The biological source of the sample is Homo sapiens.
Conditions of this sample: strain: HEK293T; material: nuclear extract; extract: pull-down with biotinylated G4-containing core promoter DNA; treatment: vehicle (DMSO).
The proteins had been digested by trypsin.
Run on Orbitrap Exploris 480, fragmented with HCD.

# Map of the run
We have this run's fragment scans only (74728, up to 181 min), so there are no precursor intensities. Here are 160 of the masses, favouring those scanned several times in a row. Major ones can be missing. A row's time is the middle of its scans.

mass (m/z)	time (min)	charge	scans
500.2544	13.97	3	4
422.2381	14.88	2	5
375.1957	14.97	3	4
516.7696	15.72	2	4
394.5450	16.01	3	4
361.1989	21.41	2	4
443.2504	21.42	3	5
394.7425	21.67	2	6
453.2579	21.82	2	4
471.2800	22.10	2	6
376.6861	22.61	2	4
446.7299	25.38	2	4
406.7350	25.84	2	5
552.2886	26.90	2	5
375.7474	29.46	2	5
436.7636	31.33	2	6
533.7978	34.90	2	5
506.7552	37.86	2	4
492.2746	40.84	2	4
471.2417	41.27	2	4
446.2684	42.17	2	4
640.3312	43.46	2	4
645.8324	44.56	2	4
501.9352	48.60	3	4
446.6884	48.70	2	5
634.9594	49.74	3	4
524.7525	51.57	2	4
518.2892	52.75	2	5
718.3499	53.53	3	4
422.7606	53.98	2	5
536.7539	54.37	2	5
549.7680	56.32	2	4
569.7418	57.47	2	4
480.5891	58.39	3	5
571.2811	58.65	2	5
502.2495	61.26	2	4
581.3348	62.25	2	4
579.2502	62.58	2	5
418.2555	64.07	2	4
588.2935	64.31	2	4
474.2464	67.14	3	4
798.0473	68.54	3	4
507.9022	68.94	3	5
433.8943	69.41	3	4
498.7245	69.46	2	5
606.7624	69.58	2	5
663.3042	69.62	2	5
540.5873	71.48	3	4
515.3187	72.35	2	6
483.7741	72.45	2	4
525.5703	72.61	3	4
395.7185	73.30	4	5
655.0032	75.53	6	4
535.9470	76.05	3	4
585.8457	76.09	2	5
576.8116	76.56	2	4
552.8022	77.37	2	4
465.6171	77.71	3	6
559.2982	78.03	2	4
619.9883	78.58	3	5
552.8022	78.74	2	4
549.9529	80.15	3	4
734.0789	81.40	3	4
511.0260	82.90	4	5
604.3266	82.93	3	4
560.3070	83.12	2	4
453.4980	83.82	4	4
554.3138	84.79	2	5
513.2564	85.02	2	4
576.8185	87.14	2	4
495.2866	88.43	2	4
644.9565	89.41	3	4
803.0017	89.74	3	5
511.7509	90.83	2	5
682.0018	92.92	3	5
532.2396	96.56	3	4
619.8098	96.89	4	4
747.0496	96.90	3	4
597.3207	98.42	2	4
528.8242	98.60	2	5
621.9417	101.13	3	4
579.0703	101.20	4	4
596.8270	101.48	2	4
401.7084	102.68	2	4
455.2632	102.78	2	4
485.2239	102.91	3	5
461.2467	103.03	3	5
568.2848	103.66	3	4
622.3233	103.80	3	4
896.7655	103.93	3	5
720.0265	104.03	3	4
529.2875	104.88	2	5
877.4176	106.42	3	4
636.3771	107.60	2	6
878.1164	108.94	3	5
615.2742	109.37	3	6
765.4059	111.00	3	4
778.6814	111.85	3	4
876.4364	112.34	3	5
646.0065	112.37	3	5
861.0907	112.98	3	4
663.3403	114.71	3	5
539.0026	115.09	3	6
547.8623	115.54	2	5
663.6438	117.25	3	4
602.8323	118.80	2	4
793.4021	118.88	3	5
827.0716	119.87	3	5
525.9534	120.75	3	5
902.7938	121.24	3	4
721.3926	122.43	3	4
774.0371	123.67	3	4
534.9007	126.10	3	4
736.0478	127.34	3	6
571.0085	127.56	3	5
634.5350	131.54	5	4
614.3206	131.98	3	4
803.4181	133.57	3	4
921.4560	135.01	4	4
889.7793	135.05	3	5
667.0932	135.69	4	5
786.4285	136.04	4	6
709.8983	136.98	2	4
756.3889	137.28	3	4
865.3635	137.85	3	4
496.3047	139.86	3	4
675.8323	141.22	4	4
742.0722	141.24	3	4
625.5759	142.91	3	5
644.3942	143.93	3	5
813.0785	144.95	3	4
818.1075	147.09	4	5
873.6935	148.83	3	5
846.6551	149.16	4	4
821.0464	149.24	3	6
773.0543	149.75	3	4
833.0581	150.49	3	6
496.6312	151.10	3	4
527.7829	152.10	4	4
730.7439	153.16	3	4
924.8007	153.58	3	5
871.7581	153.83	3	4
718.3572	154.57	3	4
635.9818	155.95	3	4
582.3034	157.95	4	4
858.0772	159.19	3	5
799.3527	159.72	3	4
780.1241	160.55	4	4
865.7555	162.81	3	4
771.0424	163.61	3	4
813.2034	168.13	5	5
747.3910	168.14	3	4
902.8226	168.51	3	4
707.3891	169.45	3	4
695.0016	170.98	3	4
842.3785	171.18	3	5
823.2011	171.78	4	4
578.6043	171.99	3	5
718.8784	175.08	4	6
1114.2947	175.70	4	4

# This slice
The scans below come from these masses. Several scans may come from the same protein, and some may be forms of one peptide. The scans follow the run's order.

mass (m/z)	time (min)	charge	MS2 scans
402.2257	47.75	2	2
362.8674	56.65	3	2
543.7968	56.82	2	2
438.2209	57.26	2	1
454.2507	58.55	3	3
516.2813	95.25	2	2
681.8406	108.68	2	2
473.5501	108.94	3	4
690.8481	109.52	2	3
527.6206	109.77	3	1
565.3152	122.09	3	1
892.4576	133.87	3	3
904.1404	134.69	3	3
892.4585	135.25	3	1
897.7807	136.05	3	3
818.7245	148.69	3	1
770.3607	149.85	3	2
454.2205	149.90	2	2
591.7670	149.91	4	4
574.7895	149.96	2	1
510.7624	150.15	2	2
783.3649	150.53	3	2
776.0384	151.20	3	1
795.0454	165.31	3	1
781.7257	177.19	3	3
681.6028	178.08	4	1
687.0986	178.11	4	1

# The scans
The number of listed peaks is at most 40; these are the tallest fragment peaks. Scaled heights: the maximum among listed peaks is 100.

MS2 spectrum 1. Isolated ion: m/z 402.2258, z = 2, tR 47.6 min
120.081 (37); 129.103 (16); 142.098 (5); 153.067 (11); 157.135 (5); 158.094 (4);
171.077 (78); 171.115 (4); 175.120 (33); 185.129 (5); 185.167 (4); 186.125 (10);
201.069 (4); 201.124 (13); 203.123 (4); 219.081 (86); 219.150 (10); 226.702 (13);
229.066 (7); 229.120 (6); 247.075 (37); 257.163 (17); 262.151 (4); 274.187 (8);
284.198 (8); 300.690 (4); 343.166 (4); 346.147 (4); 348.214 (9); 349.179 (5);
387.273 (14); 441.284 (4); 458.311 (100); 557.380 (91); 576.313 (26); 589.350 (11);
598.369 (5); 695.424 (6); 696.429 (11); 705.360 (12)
Proposed sequence: DMVAIVR
Confidence in the match: almost certain, 99%
Protein: X-ray repair cross-complementing protein 5 (XRCC5, P13010)
Fragment ions: y4 (458.311), y5 (557.380), a2 (219.081), b2 (247.075), y1 (175.120), y2-17 (257.163), y3 (387.273), y2 (274.187), internal VAI (284.198), b2-18 (229.066), internal AI-28 (157.135), internal AI (185.129), internal VA (171.115), b3 (346.147), y1-17 (158.094), y4-17 (441.284)

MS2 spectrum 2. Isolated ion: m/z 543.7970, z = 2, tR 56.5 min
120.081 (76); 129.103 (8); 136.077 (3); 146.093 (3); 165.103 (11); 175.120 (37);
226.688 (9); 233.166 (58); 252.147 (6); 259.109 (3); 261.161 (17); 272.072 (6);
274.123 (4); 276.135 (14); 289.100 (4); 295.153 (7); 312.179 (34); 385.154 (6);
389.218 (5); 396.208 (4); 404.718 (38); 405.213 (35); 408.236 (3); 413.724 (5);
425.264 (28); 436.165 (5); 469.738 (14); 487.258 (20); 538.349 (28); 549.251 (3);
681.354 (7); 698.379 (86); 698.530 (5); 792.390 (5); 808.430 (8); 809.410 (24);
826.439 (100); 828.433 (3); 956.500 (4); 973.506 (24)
Proposed sequence: LFQC(cam)LLHR
Confidence in the match: almost certain, 99%
Protein: X-ray repair cross-complementing protein 5 (XRCC5, P13010)
Fragment ions: y6 (826.439), y5 (698.379), immonium F (120.081), a2 (233.166), y1 (175.120), y6-17^2+ (405.213), y2 (312.179), y4 (538.349), y3 (425.264), y6-17 (809.410), y7 (973.506), y7^2+ (487.258), b2 (261.161), internal FQ (276.135), y2-17 (295.153), y5-17 (681.354), y6^2+ (413.724), internal FQC(cam) (436.165), b3 (389.218), internal QC(cam) (289.100), internal C(cam)L (274.123), b4 (549.251), y3-17 (408.236)

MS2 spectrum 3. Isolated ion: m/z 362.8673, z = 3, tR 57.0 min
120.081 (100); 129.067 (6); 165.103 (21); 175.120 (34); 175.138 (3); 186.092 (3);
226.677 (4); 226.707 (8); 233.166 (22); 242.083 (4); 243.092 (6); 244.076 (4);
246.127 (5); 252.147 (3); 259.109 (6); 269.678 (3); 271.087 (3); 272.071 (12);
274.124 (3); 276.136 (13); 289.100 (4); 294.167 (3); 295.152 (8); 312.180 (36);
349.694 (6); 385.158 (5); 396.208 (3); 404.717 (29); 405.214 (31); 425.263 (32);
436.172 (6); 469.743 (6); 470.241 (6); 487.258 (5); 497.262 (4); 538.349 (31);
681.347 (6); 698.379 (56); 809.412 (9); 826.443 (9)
Same neutral mass as scan 2, at another charge. Recurring here: that scan's y1, y2, y3, y4, y5, y6 and y7^2+.
Proposed sequence: LFQC(cam)LLHR
Confidence in the match: almost certain, 99%
Protein: X-ray repair cross-complementing protein 5 (XRCC5, P13010)
Fragment ions: immonium F (120.081), y5 (698.379), y2 (312.180), y1 (175.120), y3 (425.263), y6-17^2+ (405.214), y4 (538.349), a2 (233.166), internal FQ (276.136), y6-17 (809.412), y6 (826.443), y2-17 (295.152), y5^2+ (349.694), y5-17 (681.347), y7^2+ (487.258), internal C(cam)L-28 (246.127), internal QC(cam) (289.100), y2-18 (294.167), internal C(cam)L (274.124), y4^2+ (269.678)

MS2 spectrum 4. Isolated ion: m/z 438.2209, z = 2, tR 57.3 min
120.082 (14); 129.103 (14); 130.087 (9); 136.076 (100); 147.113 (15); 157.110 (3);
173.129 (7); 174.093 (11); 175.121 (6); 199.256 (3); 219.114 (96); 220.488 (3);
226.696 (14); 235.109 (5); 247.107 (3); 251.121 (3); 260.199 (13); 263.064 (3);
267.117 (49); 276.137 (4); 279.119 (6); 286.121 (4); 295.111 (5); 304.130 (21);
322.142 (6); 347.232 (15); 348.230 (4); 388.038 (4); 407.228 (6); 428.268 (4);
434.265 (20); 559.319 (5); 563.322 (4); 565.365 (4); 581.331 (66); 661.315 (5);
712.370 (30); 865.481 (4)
Proposed sequence: YMFSSLK
Confidence in the match: almost certain, 99%
Protein: X-ray repair cross-complementing protein 5 (XRCC5, P13010)
Fragment ions: immonium Y (136.076), y5 (581.331), a2 (267.117), y6 (712.370), internal FSS-18 (304.130), y4 (434.265), y3 (347.232), y1 (147.113), y1-18 (129.103), immonium F (120.082), y2 (260.199), y1-17 (130.087), internal FSS (322.142), internal MF (279.119), b2 (295.111), internal FS (235.109), y5-18 (563.322), internal MF-28 (251.121)

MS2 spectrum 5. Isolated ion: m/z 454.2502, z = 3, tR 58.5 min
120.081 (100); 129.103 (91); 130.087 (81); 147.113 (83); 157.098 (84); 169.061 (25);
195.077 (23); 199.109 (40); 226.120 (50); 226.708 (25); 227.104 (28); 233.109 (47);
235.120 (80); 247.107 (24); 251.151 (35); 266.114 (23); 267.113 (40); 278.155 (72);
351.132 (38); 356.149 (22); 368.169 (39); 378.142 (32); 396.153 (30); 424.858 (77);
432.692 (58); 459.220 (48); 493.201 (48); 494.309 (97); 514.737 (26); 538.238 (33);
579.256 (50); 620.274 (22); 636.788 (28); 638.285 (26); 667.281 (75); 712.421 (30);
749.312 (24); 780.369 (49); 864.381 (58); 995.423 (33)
Proposed sequence: AN(-nh3)PQVGVAFPHIK
Confidence in the match: less likely, 35%
Protein: X-ray repair cross-complementing protein 5 (XRCC5, P13010), if the peptide is right
Fragment ions: immonium F (120.081), y4 (494.309), y1-18 (129.103), y1 (147.113), y1-17 (130.087), y6 (712.421), b2 (169.061), b3 (266.114)

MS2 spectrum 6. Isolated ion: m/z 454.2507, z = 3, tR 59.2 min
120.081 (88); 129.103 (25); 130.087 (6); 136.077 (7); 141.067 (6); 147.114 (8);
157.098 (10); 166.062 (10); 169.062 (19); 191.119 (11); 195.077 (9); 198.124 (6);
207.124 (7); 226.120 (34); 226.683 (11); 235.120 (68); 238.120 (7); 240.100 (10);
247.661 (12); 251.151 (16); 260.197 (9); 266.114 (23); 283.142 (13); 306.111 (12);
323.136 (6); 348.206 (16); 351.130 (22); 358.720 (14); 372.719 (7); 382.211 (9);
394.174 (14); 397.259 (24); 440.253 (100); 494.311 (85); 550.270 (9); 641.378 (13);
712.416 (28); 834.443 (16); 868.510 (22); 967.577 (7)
Proposed sequence: AN(-nh3)PQVGVAFPHIK
Confidence in the match: about even, 60%
Could also be: ANPQ(-nh3)VGVAFPHIK (less likely, 10%)
Protein: X-ray repair cross-complementing protein 5 (XRCC5, P13010), if the peptide is right
Fragment ions (first sequence): immonium F (120.081), y4 (494.311), internal PH (235.120), internal PQ (226.120), y6 (712.416), y1-18 (129.103), y3 (397.259), b3 (266.114), y8 (868.510), b2 (169.062), internal HI (251.151), internal PHI (348.206), b4 (394.174), y5 (641.378), y4^2+ (247.661), internal VG (157.098), y2 (260.197), internal PQVG (382.211), b6 (550.270), internal N(-nh3)P (195.077), y1 (147.114), internal PH-28 (207.124), y9 (967.577), a3 (238.120), y1-17 (130.087), internal PQ-28 (198.124), internal N(-nh3)PQ (323.136), a2 (141.067)

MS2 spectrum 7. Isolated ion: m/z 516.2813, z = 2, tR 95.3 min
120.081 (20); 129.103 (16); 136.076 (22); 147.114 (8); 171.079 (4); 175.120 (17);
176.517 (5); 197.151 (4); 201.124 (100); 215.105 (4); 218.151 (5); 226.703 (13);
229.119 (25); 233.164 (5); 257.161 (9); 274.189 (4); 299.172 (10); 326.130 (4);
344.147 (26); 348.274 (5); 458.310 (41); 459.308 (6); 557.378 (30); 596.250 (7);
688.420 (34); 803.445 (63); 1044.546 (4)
Compared with scan 1, this peptide measures about 228.11 Da heavier. The peaks in common include scan 1's y1, y2, y4 and y5.
Proposed sequence: DLDMVAIVR
Confidence in the match: almost certain, 99%
Protein: X-ray repair cross-complementing protein 5 (XRCC5, P13010)
Fragment ions: a2 (201.124), y7 (803.445), y4 (458.310), y6 (688.420), y5 (557.378), b3 (344.147), b2 (229.119), y1 (175.120), y2-17 (257.161), y2 (274.189)

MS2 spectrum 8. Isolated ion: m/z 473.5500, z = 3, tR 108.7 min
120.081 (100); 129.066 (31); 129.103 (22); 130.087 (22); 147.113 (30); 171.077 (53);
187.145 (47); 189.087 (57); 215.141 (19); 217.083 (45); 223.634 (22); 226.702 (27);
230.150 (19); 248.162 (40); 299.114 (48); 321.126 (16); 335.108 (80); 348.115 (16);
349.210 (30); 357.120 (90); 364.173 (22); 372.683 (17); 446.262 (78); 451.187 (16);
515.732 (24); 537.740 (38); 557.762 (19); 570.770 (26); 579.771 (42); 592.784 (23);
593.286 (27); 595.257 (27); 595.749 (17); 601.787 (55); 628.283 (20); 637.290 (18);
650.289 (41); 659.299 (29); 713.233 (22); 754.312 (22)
Proposed sequence: TDTLEDLFPTTK plus a calcium ion in place of two protons (+37.947 Da), site not determined
Confidence in the match: highly likely, 90%
Protein: X-ray repair cross-complementing protein 5 (XRCC5, P13010)
Fragment ions: immonium F (120.081), y4 (446.262), a2 (189.087), y10^2+ (601.787), internal TL-28 (187.145), b2 (217.083), y11-18^2+ (650.289), y2 (248.162), y3 (349.210), y1 (147.113), y11^2+ (659.299), y10-18^2+ iso1 (593.286), y10-18^2+ (592.784), y1-17 (130.087), y1-18 (129.103), y4^2+ (223.634), b6 (713.233), internal TL (215.141), y2-18 (230.150)

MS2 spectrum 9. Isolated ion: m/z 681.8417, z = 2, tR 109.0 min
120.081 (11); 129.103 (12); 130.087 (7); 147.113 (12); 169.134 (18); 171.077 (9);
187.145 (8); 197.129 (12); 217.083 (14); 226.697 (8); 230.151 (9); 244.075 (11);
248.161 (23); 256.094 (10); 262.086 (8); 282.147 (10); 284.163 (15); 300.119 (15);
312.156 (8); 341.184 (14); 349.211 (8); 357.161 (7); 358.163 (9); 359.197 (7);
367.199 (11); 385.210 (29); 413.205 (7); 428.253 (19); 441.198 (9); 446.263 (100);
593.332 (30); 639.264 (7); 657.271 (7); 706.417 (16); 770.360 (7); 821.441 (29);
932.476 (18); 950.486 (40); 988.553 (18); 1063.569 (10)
Relative to scan 8, the neutral mass is about 55.96 Da lighter. Recurring here: that scan's b2, y1, y2, y3 and y4. Moved by the same mass: scan 8's b6 to 657.271.
Proposed sequence: TDT(-h2o)LEDLFPTTK
Confidence in the match: highly likely, 85%
Protein: X-ray repair cross-complementing protein 5 (XRCC5, P13010)
Fragment ions: y4 (446.263), y8 (950.486), y5 (593.332), y7 (821.441), a4 (385.210), y2 (248.161), y4-18 (428.253), internal T(-h2o)L-28 (169.134), y8-18 (932.476), y6 (706.417), b3 (300.119), b2 (217.083), y1 (147.113), internal T(-h2o)L (197.129), y1-18 (129.103), immonium F (120.081), y9 (1063.569), y2-18 (230.151), internal LED (358.163), internal DT(-h2o)LE (441.198), y3 (349.211), internal DT(-h2o)L (312.156), b7 (770.360), b6 (657.271), y1-17 (130.087), b6-18 (639.264), b4 (413.205)

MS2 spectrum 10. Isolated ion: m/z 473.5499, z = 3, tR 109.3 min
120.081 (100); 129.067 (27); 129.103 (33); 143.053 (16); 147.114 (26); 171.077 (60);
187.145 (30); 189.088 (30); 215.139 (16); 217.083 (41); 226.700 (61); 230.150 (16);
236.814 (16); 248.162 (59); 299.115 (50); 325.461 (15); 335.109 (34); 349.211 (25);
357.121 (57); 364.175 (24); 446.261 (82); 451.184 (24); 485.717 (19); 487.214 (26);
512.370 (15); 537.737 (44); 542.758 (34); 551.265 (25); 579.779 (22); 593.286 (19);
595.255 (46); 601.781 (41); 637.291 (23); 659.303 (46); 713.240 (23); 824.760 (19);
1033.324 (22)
The same precursor as scan 8. A modification may sit on another residue here, which would move the fragments between the two sites. Recurring here: scan 8's b2, b6, y1, y2, y3, y4, y10^2+ and y11^2+.
Proposed sequence: TDTLEDLFPTTK, carrying a calcium ion in place of two protons (+37.947 Da) at an undetermined site
Confidence in the match: highly likely, 90%
Protein: X-ray repair cross-complementing protein 5 (XRCC5, P13010)
Fragment ions: immonium F (120.081), y4 (446.261), y2 (248.162), y11^2+ (659.303), b2 (217.083), y10^2+ (601.781), y9-17^2+ (542.758), y1-18 (129.103), a2 (189.088), internal TL-28 (187.145), y1 (147.114), y9^2+ (551.265), y3 (349.211), b6 (713.240), y8-18^2+ (485.717), y2-18 (230.150), internal TL (215.139)

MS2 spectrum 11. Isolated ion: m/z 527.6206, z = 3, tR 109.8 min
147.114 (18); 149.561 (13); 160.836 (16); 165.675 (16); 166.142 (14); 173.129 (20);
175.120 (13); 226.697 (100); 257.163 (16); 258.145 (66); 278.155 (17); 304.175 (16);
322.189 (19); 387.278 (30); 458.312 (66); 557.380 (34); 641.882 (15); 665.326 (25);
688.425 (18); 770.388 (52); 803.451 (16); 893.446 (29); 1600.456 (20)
Against scan 7, this peptide measures about 549.29 Da heavier. The peaks in common include scan 7's y1, y4, y5, y6 and y7. Moved by the same mass: scan 7's b3 to 893.446 (b8 here).
Proposed sequence: IHALDDLDMVAIVR
Confidence in the match: almost certain, 99%
Protein: X-ray repair cross-complementing protein 5 (XRCC5, P13010)
Fragment ions: y4 (458.312), y5 (557.380), y3 (387.278), b8 (893.446), b6 (665.326), b3 (322.189), y6 (688.425), y2-17 (257.163), y7 (803.451), b3-18 (304.175), y1 (175.120)

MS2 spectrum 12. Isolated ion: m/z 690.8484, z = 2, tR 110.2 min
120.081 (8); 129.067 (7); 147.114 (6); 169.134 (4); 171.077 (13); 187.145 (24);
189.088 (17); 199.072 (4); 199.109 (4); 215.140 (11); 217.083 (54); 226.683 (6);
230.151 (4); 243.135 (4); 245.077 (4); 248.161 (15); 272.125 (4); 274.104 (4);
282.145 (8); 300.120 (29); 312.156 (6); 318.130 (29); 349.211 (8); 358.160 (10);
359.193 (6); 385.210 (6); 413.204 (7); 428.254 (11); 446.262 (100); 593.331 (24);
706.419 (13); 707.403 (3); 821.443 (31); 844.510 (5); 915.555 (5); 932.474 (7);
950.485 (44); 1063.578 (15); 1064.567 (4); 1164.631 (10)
Compared with scan 9, the neutral mass is about 18.01 Da heavier. Shared peaks include that scan's y2, y3, y4, y5, y6, y7, y8 and y9. Shifted by that mass: that scan's b3 to 318.130.
Proposed sequence: TDTLEDLFPTTK
Confidence in the match: almost certain, 99%
Protein: X-ray repair cross-complementing protein 5 (XRCC5, P13010)
Fragment ions: y4 (446.262), b2 (217.083), y8 (950.485), y7 (821.443), b3 (318.130), b3-18 (300.120), y5 (593.331), internal TL-28 (187.145), a2 (189.088), y2 (248.161), y9 (1063.578), y6 (706.419), internal TL (215.140), y4-18 (428.254), y10 (1164.631), internal LED (358.160), immonium F (120.081), y3 (349.211), y8-18 (932.474), b4-18 (413.204), y1 (147.114), y2-18 (230.151), internal PT (199.109), internal ED (245.077), b2-18 (199.072), internal LE (243.135)

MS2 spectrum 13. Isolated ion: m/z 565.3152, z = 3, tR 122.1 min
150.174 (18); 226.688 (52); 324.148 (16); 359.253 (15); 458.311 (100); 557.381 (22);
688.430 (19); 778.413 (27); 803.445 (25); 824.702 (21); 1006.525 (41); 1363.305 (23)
Against scan 11, the neutral mass is about 113.08 Da heavier. The peaks in common include scan 11's y4, y5 and y7. Shifted by that mass: scan 11's b6 to 778.413 (b7 here), b8 to 1006.525 (b9 here).
Proposed sequence: LIHALDDLDMVAIVR
Confidence in the match: highly likely, 90%
Protein: X-ray repair cross-complementing protein 5 (XRCC5, P13010)
Fragment ions: y4 (458.311), b9 (1006.525), b7 (778.413), y7 (803.445), y5 (557.381)

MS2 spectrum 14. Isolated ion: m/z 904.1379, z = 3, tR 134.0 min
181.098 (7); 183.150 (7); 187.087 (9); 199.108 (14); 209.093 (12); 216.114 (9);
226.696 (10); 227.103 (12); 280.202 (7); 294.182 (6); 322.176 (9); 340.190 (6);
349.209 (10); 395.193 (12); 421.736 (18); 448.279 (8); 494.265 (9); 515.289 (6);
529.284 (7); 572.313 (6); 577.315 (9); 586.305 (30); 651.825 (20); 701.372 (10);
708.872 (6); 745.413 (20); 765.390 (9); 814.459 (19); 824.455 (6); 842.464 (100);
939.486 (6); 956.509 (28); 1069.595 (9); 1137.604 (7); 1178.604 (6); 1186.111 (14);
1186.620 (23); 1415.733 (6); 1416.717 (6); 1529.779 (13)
Proposed sequence: EPLPPIQQH(cam)IWNMLNPPAEVTTK
Confidence in the match: less likely, 30%
Could also be: EPLPPIQQHIWNM(cam)LNPPAEVTTK (less likely, 10%)
Protein: X-ray repair cross-complementing protein 5 (XRCC5, P13010), if the peptide is right
Fragment ions (first sequence): y8 (842.464), y9 (956.509), y20^2+ iso1 (1186.620), y7 (745.413), y8^2+ (421.736), y20^2+ (1186.111), a2 (199.108), internal PPAE (395.193), b2-18 (209.093), b2 (227.103), y3 (349.209), y10 (1069.595), y5 (577.315), b3-18 (322.176), internal PPAEV (494.265), y4 (448.279), y19^2+ (1137.604), y8-18 (824.455), b3 (340.190), y9-17 (939.486)

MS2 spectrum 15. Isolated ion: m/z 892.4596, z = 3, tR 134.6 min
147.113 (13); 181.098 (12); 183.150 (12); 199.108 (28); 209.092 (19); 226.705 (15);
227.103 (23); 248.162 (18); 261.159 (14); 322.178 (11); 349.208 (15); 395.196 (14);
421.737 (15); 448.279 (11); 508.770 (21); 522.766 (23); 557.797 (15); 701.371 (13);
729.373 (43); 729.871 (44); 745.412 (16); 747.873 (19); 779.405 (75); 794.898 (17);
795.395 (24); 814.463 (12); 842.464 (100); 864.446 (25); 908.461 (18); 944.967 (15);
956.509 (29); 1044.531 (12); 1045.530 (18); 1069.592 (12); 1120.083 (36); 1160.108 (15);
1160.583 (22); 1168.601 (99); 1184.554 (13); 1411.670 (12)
Proposed sequence: no peptide assigned

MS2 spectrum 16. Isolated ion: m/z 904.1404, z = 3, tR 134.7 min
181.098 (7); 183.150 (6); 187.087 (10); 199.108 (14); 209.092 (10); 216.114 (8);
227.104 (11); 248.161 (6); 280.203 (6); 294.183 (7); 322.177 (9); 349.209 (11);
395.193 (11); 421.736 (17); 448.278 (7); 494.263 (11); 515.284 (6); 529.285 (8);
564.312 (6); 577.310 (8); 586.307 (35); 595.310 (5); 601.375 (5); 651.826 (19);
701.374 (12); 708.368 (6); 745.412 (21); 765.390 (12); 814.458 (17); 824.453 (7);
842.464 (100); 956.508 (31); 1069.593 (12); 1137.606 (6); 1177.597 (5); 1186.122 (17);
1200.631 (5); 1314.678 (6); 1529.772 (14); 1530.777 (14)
Proposed sequence: unassigned

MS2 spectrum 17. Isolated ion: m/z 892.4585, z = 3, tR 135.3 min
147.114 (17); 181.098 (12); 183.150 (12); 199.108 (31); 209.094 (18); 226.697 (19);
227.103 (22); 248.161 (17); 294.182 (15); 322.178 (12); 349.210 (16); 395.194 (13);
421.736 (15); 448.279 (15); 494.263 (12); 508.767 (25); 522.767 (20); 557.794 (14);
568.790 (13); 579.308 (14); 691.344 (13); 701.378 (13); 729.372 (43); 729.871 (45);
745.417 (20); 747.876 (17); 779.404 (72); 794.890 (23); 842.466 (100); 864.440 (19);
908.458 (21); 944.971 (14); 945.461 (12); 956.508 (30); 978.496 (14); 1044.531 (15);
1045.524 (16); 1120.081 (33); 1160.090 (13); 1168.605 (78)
Proposed sequence: unidentified

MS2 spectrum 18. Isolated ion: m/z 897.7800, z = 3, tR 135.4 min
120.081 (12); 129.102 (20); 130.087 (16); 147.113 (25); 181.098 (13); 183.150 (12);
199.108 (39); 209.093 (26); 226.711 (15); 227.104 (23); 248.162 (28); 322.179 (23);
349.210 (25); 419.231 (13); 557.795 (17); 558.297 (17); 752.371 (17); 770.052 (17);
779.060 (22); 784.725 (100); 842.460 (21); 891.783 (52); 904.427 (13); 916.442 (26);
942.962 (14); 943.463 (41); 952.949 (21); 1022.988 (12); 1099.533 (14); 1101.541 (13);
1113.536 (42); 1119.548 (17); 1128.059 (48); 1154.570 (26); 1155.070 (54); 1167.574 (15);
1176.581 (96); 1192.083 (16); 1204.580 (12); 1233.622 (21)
Proposed sequence: EPLPPIQQHIWNMLNPPAEVTTK + a calcium ion in place of two protons (+37.947 Da) (site open)
Confidence in the match: about even, 40%
Protein: X-ray repair cross-complementing protein 5 (XRCC5, P13010), if the peptide is right
Fragment ions: y20^3+ (784.725), y20^2+ (1176.581), precursor-18^3+ (891.783), y19^2+ (1128.059), b19-18^2+ (1113.536), a2 (199.108), y2 (248.162), b2-18 (209.093), y1 (147.113), y3 (349.210), b3-18 (322.179), b2 (227.104), y1-18 (129.102), y19-17^2+ (1119.548), y1-17 (130.087), y20-18^2+ (1167.574), b4-18 (419.231), y17^2+ (1022.988)

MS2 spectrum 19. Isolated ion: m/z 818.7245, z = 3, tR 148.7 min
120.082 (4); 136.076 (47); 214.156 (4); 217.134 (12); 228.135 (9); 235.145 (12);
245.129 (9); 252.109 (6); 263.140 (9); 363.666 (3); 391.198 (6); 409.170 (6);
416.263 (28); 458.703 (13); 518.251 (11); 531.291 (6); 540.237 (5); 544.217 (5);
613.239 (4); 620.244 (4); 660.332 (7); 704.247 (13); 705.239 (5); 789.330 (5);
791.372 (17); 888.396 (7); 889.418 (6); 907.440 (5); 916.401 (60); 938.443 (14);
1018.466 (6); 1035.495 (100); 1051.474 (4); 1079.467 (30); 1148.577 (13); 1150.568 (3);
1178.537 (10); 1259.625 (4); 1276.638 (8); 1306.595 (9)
Proposed sequence: HNYEC(cam)LVYVQLPFMEDLRQ
Confidence in the match: almost certain, 99%
Protein: X-ray repair cross-complementing protein 5 (XRCC5, P13010)
Fragment ions: y8 (1035.495), b7 (916.401), immonium Y (136.076), b8 (1079.467), y3 (416.263), y6 (791.372), y7 (938.443), b7^2+ (458.703), b5 (704.247), y9 (1148.577), internal PF-28 (217.134), internal VY-28 (235.145), y8^2+ (518.251), b9 (1178.537), internal VY (263.140), b10 (1306.595), internal VQ (228.135), internal PF (245.129), y10 (1276.638), y5 (660.332), y4 (531.291), b6^2+ (409.170), b14-17^2+ (889.418), b2 (252.109), internal YVQ (391.198), y8-17 (1018.466), b8^2+ (540.237), b4 (544.217), immonium F (120.082), internal PFMED (620.244), a8 (1051.474)

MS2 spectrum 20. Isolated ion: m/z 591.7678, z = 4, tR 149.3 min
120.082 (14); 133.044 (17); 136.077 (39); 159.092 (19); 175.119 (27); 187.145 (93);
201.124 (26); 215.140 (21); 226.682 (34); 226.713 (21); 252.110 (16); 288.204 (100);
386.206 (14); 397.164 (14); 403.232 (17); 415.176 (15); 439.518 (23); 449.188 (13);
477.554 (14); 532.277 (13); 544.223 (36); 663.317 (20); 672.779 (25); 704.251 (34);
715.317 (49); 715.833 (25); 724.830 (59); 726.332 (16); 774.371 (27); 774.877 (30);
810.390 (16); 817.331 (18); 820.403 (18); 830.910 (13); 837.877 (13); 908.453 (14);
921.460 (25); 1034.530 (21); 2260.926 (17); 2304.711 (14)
Proposed sequence: no confident match

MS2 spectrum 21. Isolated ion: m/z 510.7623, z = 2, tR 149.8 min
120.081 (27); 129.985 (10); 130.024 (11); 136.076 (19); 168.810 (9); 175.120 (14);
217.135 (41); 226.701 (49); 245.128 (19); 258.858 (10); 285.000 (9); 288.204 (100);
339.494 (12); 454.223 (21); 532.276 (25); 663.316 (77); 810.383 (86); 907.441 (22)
Proposed sequence: LPFMEDLR
Confidence in the match: almost certain, 99%
Protein: X-ray repair cross-complementing protein 5 (XRCC5, P13010)
Fragment ions: y2 (288.204), y6 (810.383), y5 (663.316), internal PF-28 (217.135), immonium F (120.081), y4 (532.276), y7 (907.441), y7^2+ (454.223), internal PF (245.128), y1 (175.120)

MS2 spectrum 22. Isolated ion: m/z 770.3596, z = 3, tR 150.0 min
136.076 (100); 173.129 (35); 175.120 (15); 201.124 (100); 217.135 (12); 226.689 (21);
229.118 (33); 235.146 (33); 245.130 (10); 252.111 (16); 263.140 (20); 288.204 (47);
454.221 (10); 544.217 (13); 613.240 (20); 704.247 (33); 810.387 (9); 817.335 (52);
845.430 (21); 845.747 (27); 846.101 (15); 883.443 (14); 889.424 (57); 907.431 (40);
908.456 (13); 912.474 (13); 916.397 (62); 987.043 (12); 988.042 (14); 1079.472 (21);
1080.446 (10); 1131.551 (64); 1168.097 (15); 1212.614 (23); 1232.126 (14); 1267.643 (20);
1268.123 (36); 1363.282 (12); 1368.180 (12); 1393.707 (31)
Against scan 19, this peptide measures about 145.09 Da lighter. Recurring here: that scan's b2, b4, b5, b7 and b8. Shifted by that mass: scan 19's y10 to 1131.551 (y9 here).
Proposed sequence: HNYEC(cam)LVYVQ(-nh3)LPFMEDLR
Confidence in the match: more likely than not, 75%
Protein: X-ray repair cross-complementing protein 5 (XRCC5, P13010), if the peptide is right
Fragment ions: internal DL-28 (201.124), immonium Y (136.076), y9 (1131.551), b7 (916.397), b14^2+ (889.424), b6 (817.335), y2 (288.204), y7 (907.431), internal VY-28 (235.146), b5 (704.247), internal DL (229.118), y11 (1393.707), y10-18 (1212.614), b8 (1079.472), internal VY (263.140), b2 (252.111), y1 (175.120), y14^2+ (883.443), b4 (544.217), internal PF-28 (217.135), y7^2+ (454.221), internal PF (245.130), y6 (810.387)

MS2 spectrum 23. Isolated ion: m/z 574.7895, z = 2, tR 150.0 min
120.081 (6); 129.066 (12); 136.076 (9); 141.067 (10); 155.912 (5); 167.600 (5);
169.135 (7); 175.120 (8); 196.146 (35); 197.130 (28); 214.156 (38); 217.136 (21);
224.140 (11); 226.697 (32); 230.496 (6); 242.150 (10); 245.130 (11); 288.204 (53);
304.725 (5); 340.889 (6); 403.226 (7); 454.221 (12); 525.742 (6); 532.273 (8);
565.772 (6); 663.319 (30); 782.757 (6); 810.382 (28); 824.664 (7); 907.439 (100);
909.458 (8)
Against scan 21, this peptide measures about 128.05 Da heavier. Shared peaks include scan 21's y1, y2, y4, y5, y6, y7 and y7^2+.
Proposed sequence: QLPFMEDLR
Confidence in the match: almost certain, 99%
Protein: X-ray repair cross-complementing protein 5 (XRCC5, P13010)
Fragment ions: y7 (907.439), y2 (288.204), a2 (214.156), y5 (663.319), y6 (810.382), internal PF-28 (217.136), y7^2+ (454.221), b2-18 (224.140), internal PF (245.130), b2 (242.150), y4 (532.273), y1 (175.120), y3 (403.226), immonium F (120.081)

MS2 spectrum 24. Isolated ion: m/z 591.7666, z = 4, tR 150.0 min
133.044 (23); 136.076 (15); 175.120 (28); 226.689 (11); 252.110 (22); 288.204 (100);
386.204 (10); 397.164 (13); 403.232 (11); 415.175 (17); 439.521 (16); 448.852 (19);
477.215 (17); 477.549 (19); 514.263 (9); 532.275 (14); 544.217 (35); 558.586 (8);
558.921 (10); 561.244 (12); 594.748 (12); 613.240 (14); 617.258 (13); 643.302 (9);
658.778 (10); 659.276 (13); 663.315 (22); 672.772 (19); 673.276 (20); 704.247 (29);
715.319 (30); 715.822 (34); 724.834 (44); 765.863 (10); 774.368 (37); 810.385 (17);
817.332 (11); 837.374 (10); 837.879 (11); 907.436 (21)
Proposed sequence: no peptide assigned

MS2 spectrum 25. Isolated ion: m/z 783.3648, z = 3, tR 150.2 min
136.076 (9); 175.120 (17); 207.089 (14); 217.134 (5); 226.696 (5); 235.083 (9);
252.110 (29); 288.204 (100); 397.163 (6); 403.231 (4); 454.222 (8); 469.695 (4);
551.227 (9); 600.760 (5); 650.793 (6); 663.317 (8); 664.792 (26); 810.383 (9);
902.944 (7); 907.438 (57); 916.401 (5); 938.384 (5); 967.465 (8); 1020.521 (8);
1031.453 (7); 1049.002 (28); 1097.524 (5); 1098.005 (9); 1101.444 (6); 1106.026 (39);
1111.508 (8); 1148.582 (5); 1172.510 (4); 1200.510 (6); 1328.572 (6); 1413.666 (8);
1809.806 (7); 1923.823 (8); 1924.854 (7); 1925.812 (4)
Against scan 23, the neutral mass is about 1199.51 Da heavier. Recurring here: that scan's y1, y2, y3, y5, y6, y7 and y7^2+.
Proposed sequence: HNYEC(cam)LVYVQLPFMEDLR plus a sodium ion in place of a proton (+21.982 Da), site not determined
Confidence in the match: highly likely, 90%
Protein: X-ray repair cross-complementing protein 5 (XRCC5, P13010)
Fragment ions: y2 (288.204), y7 (907.438), y17^2+ (1106.026), b2 (252.110), y16^2+ (1049.002), b10^2+ (664.792), y1 (175.120), immonium Y (136.076), b2-17 (235.083), y6 (810.383), b8^2+ (551.227), y8 (1020.521), y5 (663.317), y7^2+ (454.222), y15^2+ (967.465), b10 (1328.572), b8 (1101.444), b9 (1200.510), b3-18 (397.163), y9 (1148.582), b7 (938.384), b9^2+ (600.760), b7^2+ (469.695), y3 (403.231)

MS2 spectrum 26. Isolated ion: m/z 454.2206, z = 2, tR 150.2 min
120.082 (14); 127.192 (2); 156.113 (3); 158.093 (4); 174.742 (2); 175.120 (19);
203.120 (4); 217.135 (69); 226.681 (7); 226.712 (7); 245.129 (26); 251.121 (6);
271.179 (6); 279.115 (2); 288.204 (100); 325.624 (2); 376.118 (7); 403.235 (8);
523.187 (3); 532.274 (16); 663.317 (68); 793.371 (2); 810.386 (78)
Relative to scan 21, this peptide measures about 113.08 Da lighter. Recurring here: that scan's y1, y2, y4, y5 and y6.
Proposed sequence: PFMEDLR
Confidence in the match: almost certain, 99%
Protein: X-ray repair cross-complementing protein 5 (XRCC5, P13010)
Fragment ions: y2 (288.204), y6 (810.386), a2 (217.135), y5 (663.317), b2 (245.129), y1 (175.120), y4 (532.274), immonium F (120.082), y3 (403.235), internal MED (376.118), y2-17 (271.179), internal FM-28 (251.121), y1-17 (158.093), internal FMED (523.187), internal FM (279.115)

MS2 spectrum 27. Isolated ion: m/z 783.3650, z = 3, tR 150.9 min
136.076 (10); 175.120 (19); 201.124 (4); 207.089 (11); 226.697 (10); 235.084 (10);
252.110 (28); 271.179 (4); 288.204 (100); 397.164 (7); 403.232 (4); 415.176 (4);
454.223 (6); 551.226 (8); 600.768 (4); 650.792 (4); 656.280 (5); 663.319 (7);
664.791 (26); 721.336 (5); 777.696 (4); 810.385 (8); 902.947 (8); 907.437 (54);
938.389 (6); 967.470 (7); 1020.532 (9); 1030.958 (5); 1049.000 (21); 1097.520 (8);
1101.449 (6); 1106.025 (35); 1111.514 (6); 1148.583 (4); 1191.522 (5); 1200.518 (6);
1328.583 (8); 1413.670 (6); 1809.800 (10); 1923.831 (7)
Same precursor as scan 25. The peaks in common include scan 25's y6, y7, y7^2+, y8, y9, y15^2+, y16^2+ and y17^2+.
Proposed sequence: HNYEC(cam)LVYVQLPFMEDLR with a sodium ion in place of a proton (+21.982 Da); the site is not settled
Confidence in the match: highly likely, 90%
Protein: X-ray repair cross-complementing protein 5 (XRCC5, P13010)
Fragment ions: y2 (288.204), y7 (907.437), y17^2+ (1106.025), b2 (252.110), b10^2+ (664.791), y16^2+ (1049.000), y1 (175.120), immonium Y (136.076), b2-17 (235.084), y8 (1020.532), b10 (1328.583), b8^2+ (551.226), y6 (810.385), y17-17^2+ (1097.520), y15^2+ (967.470), y5 (663.319), b3-18 (397.164), b7 (938.389), b9 (1200.518), y7^2+ (454.223), b8 (1101.449), b11^2+ (721.336), b16^2+ (1030.958), b10-17^2+ (656.280), b3 (415.176), y9 (1148.583), precursor-17^3+ (777.696), y2-17 (271.179), y3 (403.232), b9^2+ (600.768)

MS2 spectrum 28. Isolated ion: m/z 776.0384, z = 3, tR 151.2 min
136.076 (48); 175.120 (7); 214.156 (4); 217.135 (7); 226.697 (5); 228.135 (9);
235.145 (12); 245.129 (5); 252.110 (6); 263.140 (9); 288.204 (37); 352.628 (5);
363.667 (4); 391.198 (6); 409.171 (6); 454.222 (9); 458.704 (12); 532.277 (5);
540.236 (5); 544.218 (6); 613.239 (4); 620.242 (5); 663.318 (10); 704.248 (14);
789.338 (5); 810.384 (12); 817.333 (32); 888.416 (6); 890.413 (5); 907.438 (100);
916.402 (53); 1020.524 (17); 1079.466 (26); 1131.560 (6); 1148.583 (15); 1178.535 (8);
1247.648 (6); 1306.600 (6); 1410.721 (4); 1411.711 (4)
Against scan 25, this peptide measures about 21.98 Da lighter. Recurring here: that scan's y1, y2, y5, y6, y7, y7^2+, y8 and y9. Moved by the same mass, divided by the ion's charge: that scan's b7 to 916.402, b7^2+ to 458.704, b8 to 1079.466, b8^2+ to 540.236, b9 to 1178.535.
Proposed sequence: HNYEC(cam)LVYVQLPFMEDLR
Confidence in the match: almost certain, 99%
Protein: X-ray repair cross-complementing protein 5 (XRCC5, P13010)
Fragment ions: y7 (907.438), b7 (916.402), immonium Y (136.076), y2 (288.204), b6 (817.333), b8 (1079.466), y8 (1020.524), y9 (1148.583), b5 (704.248), internal VY-28 (235.145), b7^2+ (458.704), y6 (810.384), y5 (663.318), internal VQ (228.135), y7^2+ (454.222), internal VY (263.140), b9 (1178.535), internal PF-28 (217.135), y1 (175.120), b4 (544.218), b6^2+ (409.171), y9-17 (1131.560), b10 (1306.600), y10 (1247.648), internal YVQ (391.198), b2 (252.110), internal PF (245.129), b8^2+ (540.236), internal PFMED (620.242), b5^2+ (352.628), y4 (532.277), y7-17 (890.413), a6 (789.338), y11 (1410.721)

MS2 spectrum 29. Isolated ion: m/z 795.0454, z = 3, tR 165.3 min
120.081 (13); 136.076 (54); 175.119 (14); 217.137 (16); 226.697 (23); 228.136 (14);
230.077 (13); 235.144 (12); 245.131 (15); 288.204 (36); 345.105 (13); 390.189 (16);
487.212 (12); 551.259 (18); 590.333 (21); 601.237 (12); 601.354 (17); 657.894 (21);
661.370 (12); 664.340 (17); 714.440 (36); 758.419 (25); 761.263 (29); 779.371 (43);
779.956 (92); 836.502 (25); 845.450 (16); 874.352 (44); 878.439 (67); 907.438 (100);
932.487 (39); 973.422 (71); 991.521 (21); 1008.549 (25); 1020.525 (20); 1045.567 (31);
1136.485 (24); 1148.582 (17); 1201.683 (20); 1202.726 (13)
Proposed sequence: (cam)-HNYEC(cam)LVYVQLPFMEDLR
Confidence in the match: about even, 50%
Could also be: H(cam)NYEC(cam)LVYVQLPFMEDLR (less likely, 20%)
Protein: X-ray repair cross-complementing protein 5 (XRCC5, P13010), if the peptide is right
Fragment ions (first sequence): y7 (907.438), b7 (973.422), immonium Y (136.076), b6 (874.352), y2 (288.204), b5 (761.263), b8 (1136.485), y8 (1020.525), y9 (1148.582), y1 (175.119), immonium F (120.081), b4 (601.237), b7^2+ (487.212)

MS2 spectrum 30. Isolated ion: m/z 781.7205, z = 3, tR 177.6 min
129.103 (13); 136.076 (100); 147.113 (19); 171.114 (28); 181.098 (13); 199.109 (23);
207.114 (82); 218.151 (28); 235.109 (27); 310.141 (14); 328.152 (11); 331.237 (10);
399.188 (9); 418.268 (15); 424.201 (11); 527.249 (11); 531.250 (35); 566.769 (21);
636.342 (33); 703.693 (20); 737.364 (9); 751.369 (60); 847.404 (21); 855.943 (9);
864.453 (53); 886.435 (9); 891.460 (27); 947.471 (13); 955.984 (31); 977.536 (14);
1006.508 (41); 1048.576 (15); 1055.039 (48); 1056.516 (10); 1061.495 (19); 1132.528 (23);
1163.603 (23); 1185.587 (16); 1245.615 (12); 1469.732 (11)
Proposed sequence: YAPTEAQLNAVDALIDSMSLAK and a sodium ion in place of a proton (+21.982 Da), position not fixed by the fragments
Confidence in the match: highly likely, 90%
Protein: X-ray repair cross-complementing protein 5 (XRCC5, P13010)
Fragment ions: immonium Y (136.076), a2 (207.114), y7 (751.369), y8 (864.453), y20^2+ (1055.039), y19^2+ (1006.508), y6 (636.342), y18^2+ (955.984), internal AV (171.114), y2 (218.151), b2 (235.109), y17^2+ (891.460), internal PT (199.109), y20^3+ (703.693), y1 (147.113), y11 (1185.587), y4 (418.268), y10 (1048.576), y9 (977.536), internal PTE-18 (310.141), internal PT-18 (181.098), y1-18 (129.103), y18-17^2+ (947.471), internal PTE (328.152), internal PTEAQ (527.249), y14 (1469.732), y3 (331.237), internal APTE (399.188), y16^2+ (855.943)

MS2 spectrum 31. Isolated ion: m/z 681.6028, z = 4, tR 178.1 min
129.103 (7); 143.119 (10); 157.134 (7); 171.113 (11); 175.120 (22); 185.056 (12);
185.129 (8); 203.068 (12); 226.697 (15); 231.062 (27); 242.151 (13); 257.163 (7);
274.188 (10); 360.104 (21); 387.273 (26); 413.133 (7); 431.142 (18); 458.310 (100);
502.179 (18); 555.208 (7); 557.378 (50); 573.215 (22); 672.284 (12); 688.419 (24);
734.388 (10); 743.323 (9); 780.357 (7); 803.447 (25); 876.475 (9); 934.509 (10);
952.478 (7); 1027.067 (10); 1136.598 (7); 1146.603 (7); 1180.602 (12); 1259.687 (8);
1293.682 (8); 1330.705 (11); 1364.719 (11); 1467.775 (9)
Compared with scan 13, this peptide measures about 1029.46 Da heavier. The peaks in common include that scan's y4, y5 and y7.
Proposed sequence: DDEAAAVALSSLIHALDDLDMVAIVR
Confidence in the match: almost certain, 99%
Protein: X-ray repair cross-complementing protein 5 (XRCC5, P13010)
Fragment ions: y4 (458.310), y5 (557.378), b2 (231.062), y3 (387.273), y7 (803.447), y6 (688.419), b6 (573.215), y1 (175.120), b3 (360.104), b4 (431.142), b5 (502.179), internal AAV (242.151), a2 (203.068), b7 (672.284), internal AV (171.113), y12 (1330.705), internal AV-28 (143.119), y13^2+ (734.388), y2 (274.188), y17^2+ (934.509), b8 (743.323), y13 (1467.775), internal AL (185.129), b4-18 (413.133), y2-17 (257.163), internal AL-28 (157.134), b6-18 (555.208)

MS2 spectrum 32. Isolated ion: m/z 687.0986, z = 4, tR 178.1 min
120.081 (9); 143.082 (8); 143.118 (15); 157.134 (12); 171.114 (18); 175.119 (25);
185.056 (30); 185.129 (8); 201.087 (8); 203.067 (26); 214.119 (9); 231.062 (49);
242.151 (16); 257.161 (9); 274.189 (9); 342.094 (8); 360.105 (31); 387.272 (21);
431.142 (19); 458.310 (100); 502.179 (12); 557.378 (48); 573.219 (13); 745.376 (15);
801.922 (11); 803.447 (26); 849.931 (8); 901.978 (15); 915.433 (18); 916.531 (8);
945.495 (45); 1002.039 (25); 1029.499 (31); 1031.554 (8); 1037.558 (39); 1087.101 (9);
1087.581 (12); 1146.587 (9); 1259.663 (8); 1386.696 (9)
Proposed sequence: no reliable match

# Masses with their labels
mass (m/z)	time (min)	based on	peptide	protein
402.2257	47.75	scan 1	DMVAIVR	XRCC5
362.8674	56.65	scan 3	LFQC(cam)LLHR	XRCC5
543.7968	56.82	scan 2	LFQC(cam)LLHR	XRCC5
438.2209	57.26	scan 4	YMFSSLK	XRCC5
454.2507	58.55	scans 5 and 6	AN(-nh3)PQVGVAFPHIK (uncertain)	XRCC5, if the peptide is right
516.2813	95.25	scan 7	DLDMVAIVR	XRCC5
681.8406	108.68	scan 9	TDT(-h2o)LEDLFPTTK	XRCC5
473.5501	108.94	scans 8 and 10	TDTLEDLFPTTK + a calcium ion in place of two protons (+37.947 Da) (site open)	XRCC5
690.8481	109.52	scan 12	TDTLEDLFPTTK	XRCC5
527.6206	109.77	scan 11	IHALDDLDMVAIVR	XRCC5
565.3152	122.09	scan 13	LIHALDDLDMVAIVR	XRCC5
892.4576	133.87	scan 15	unknown	-
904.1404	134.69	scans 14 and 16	EPLPPIQQH(cam)IWNMLNPPAEVTTK (only a guess)	XRCC5, if the peptide is right
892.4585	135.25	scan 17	unknown	-
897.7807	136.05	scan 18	EPLPPIQQHIWNMLNPPAEVTTK + a calcium ion in place of two protons (+37.947 Da) (site open) (only a guess)	XRCC5, if the peptide is right
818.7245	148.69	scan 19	HNYEC(cam)LVYVQLPFMEDLRQ	XRCC5
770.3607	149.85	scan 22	HNYEC(cam)LVYVQ(-nh3)LPFMEDLR (uncertain)	XRCC5, if the peptide is right
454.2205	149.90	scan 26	PFMEDLR	XRCC5
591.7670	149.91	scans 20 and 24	unknown	-
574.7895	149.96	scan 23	QLPFMEDLR	XRCC5
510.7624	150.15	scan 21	LPFMEDLR	XRCC5
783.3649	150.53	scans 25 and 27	HNYEC(cam)LVYVQLPFMEDLR with a sodium ion in place of a proton (+21.982 Da); the site is not settled	XRCC5
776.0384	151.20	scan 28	HNYEC(cam)LVYVQLPFMEDLR	XRCC5
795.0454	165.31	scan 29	(cam)-HNYEC(cam)LVYVQLPFMEDLR (only a guess)	XRCC5, if the peptide is right
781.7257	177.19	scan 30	YAPTEAQLNAVDALIDSMSLAK plus a sodium ion in place of a proton (+21.982 Da), site not determined	XRCC5
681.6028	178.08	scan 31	DDEAAAVALSSLIHALDDLDMVAIVR	XRCC5
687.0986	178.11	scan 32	unknown	-

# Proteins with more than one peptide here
- Scans 1, 2, 3, 4, 7, 8, 9, 10, 11, 12, 13, 19, 21, 23, 25, 26, 27, 28, 30 and 31: 14 peptides of X-ray repair cross-complementing protein 5 (XRCC5, P13010). These scans cover residues 369-394, 414-439, 444-465, 470-481 and 490-497 of its 732 residues. Scans 5, 6, 14, 18, 22 and 29 may belong here too.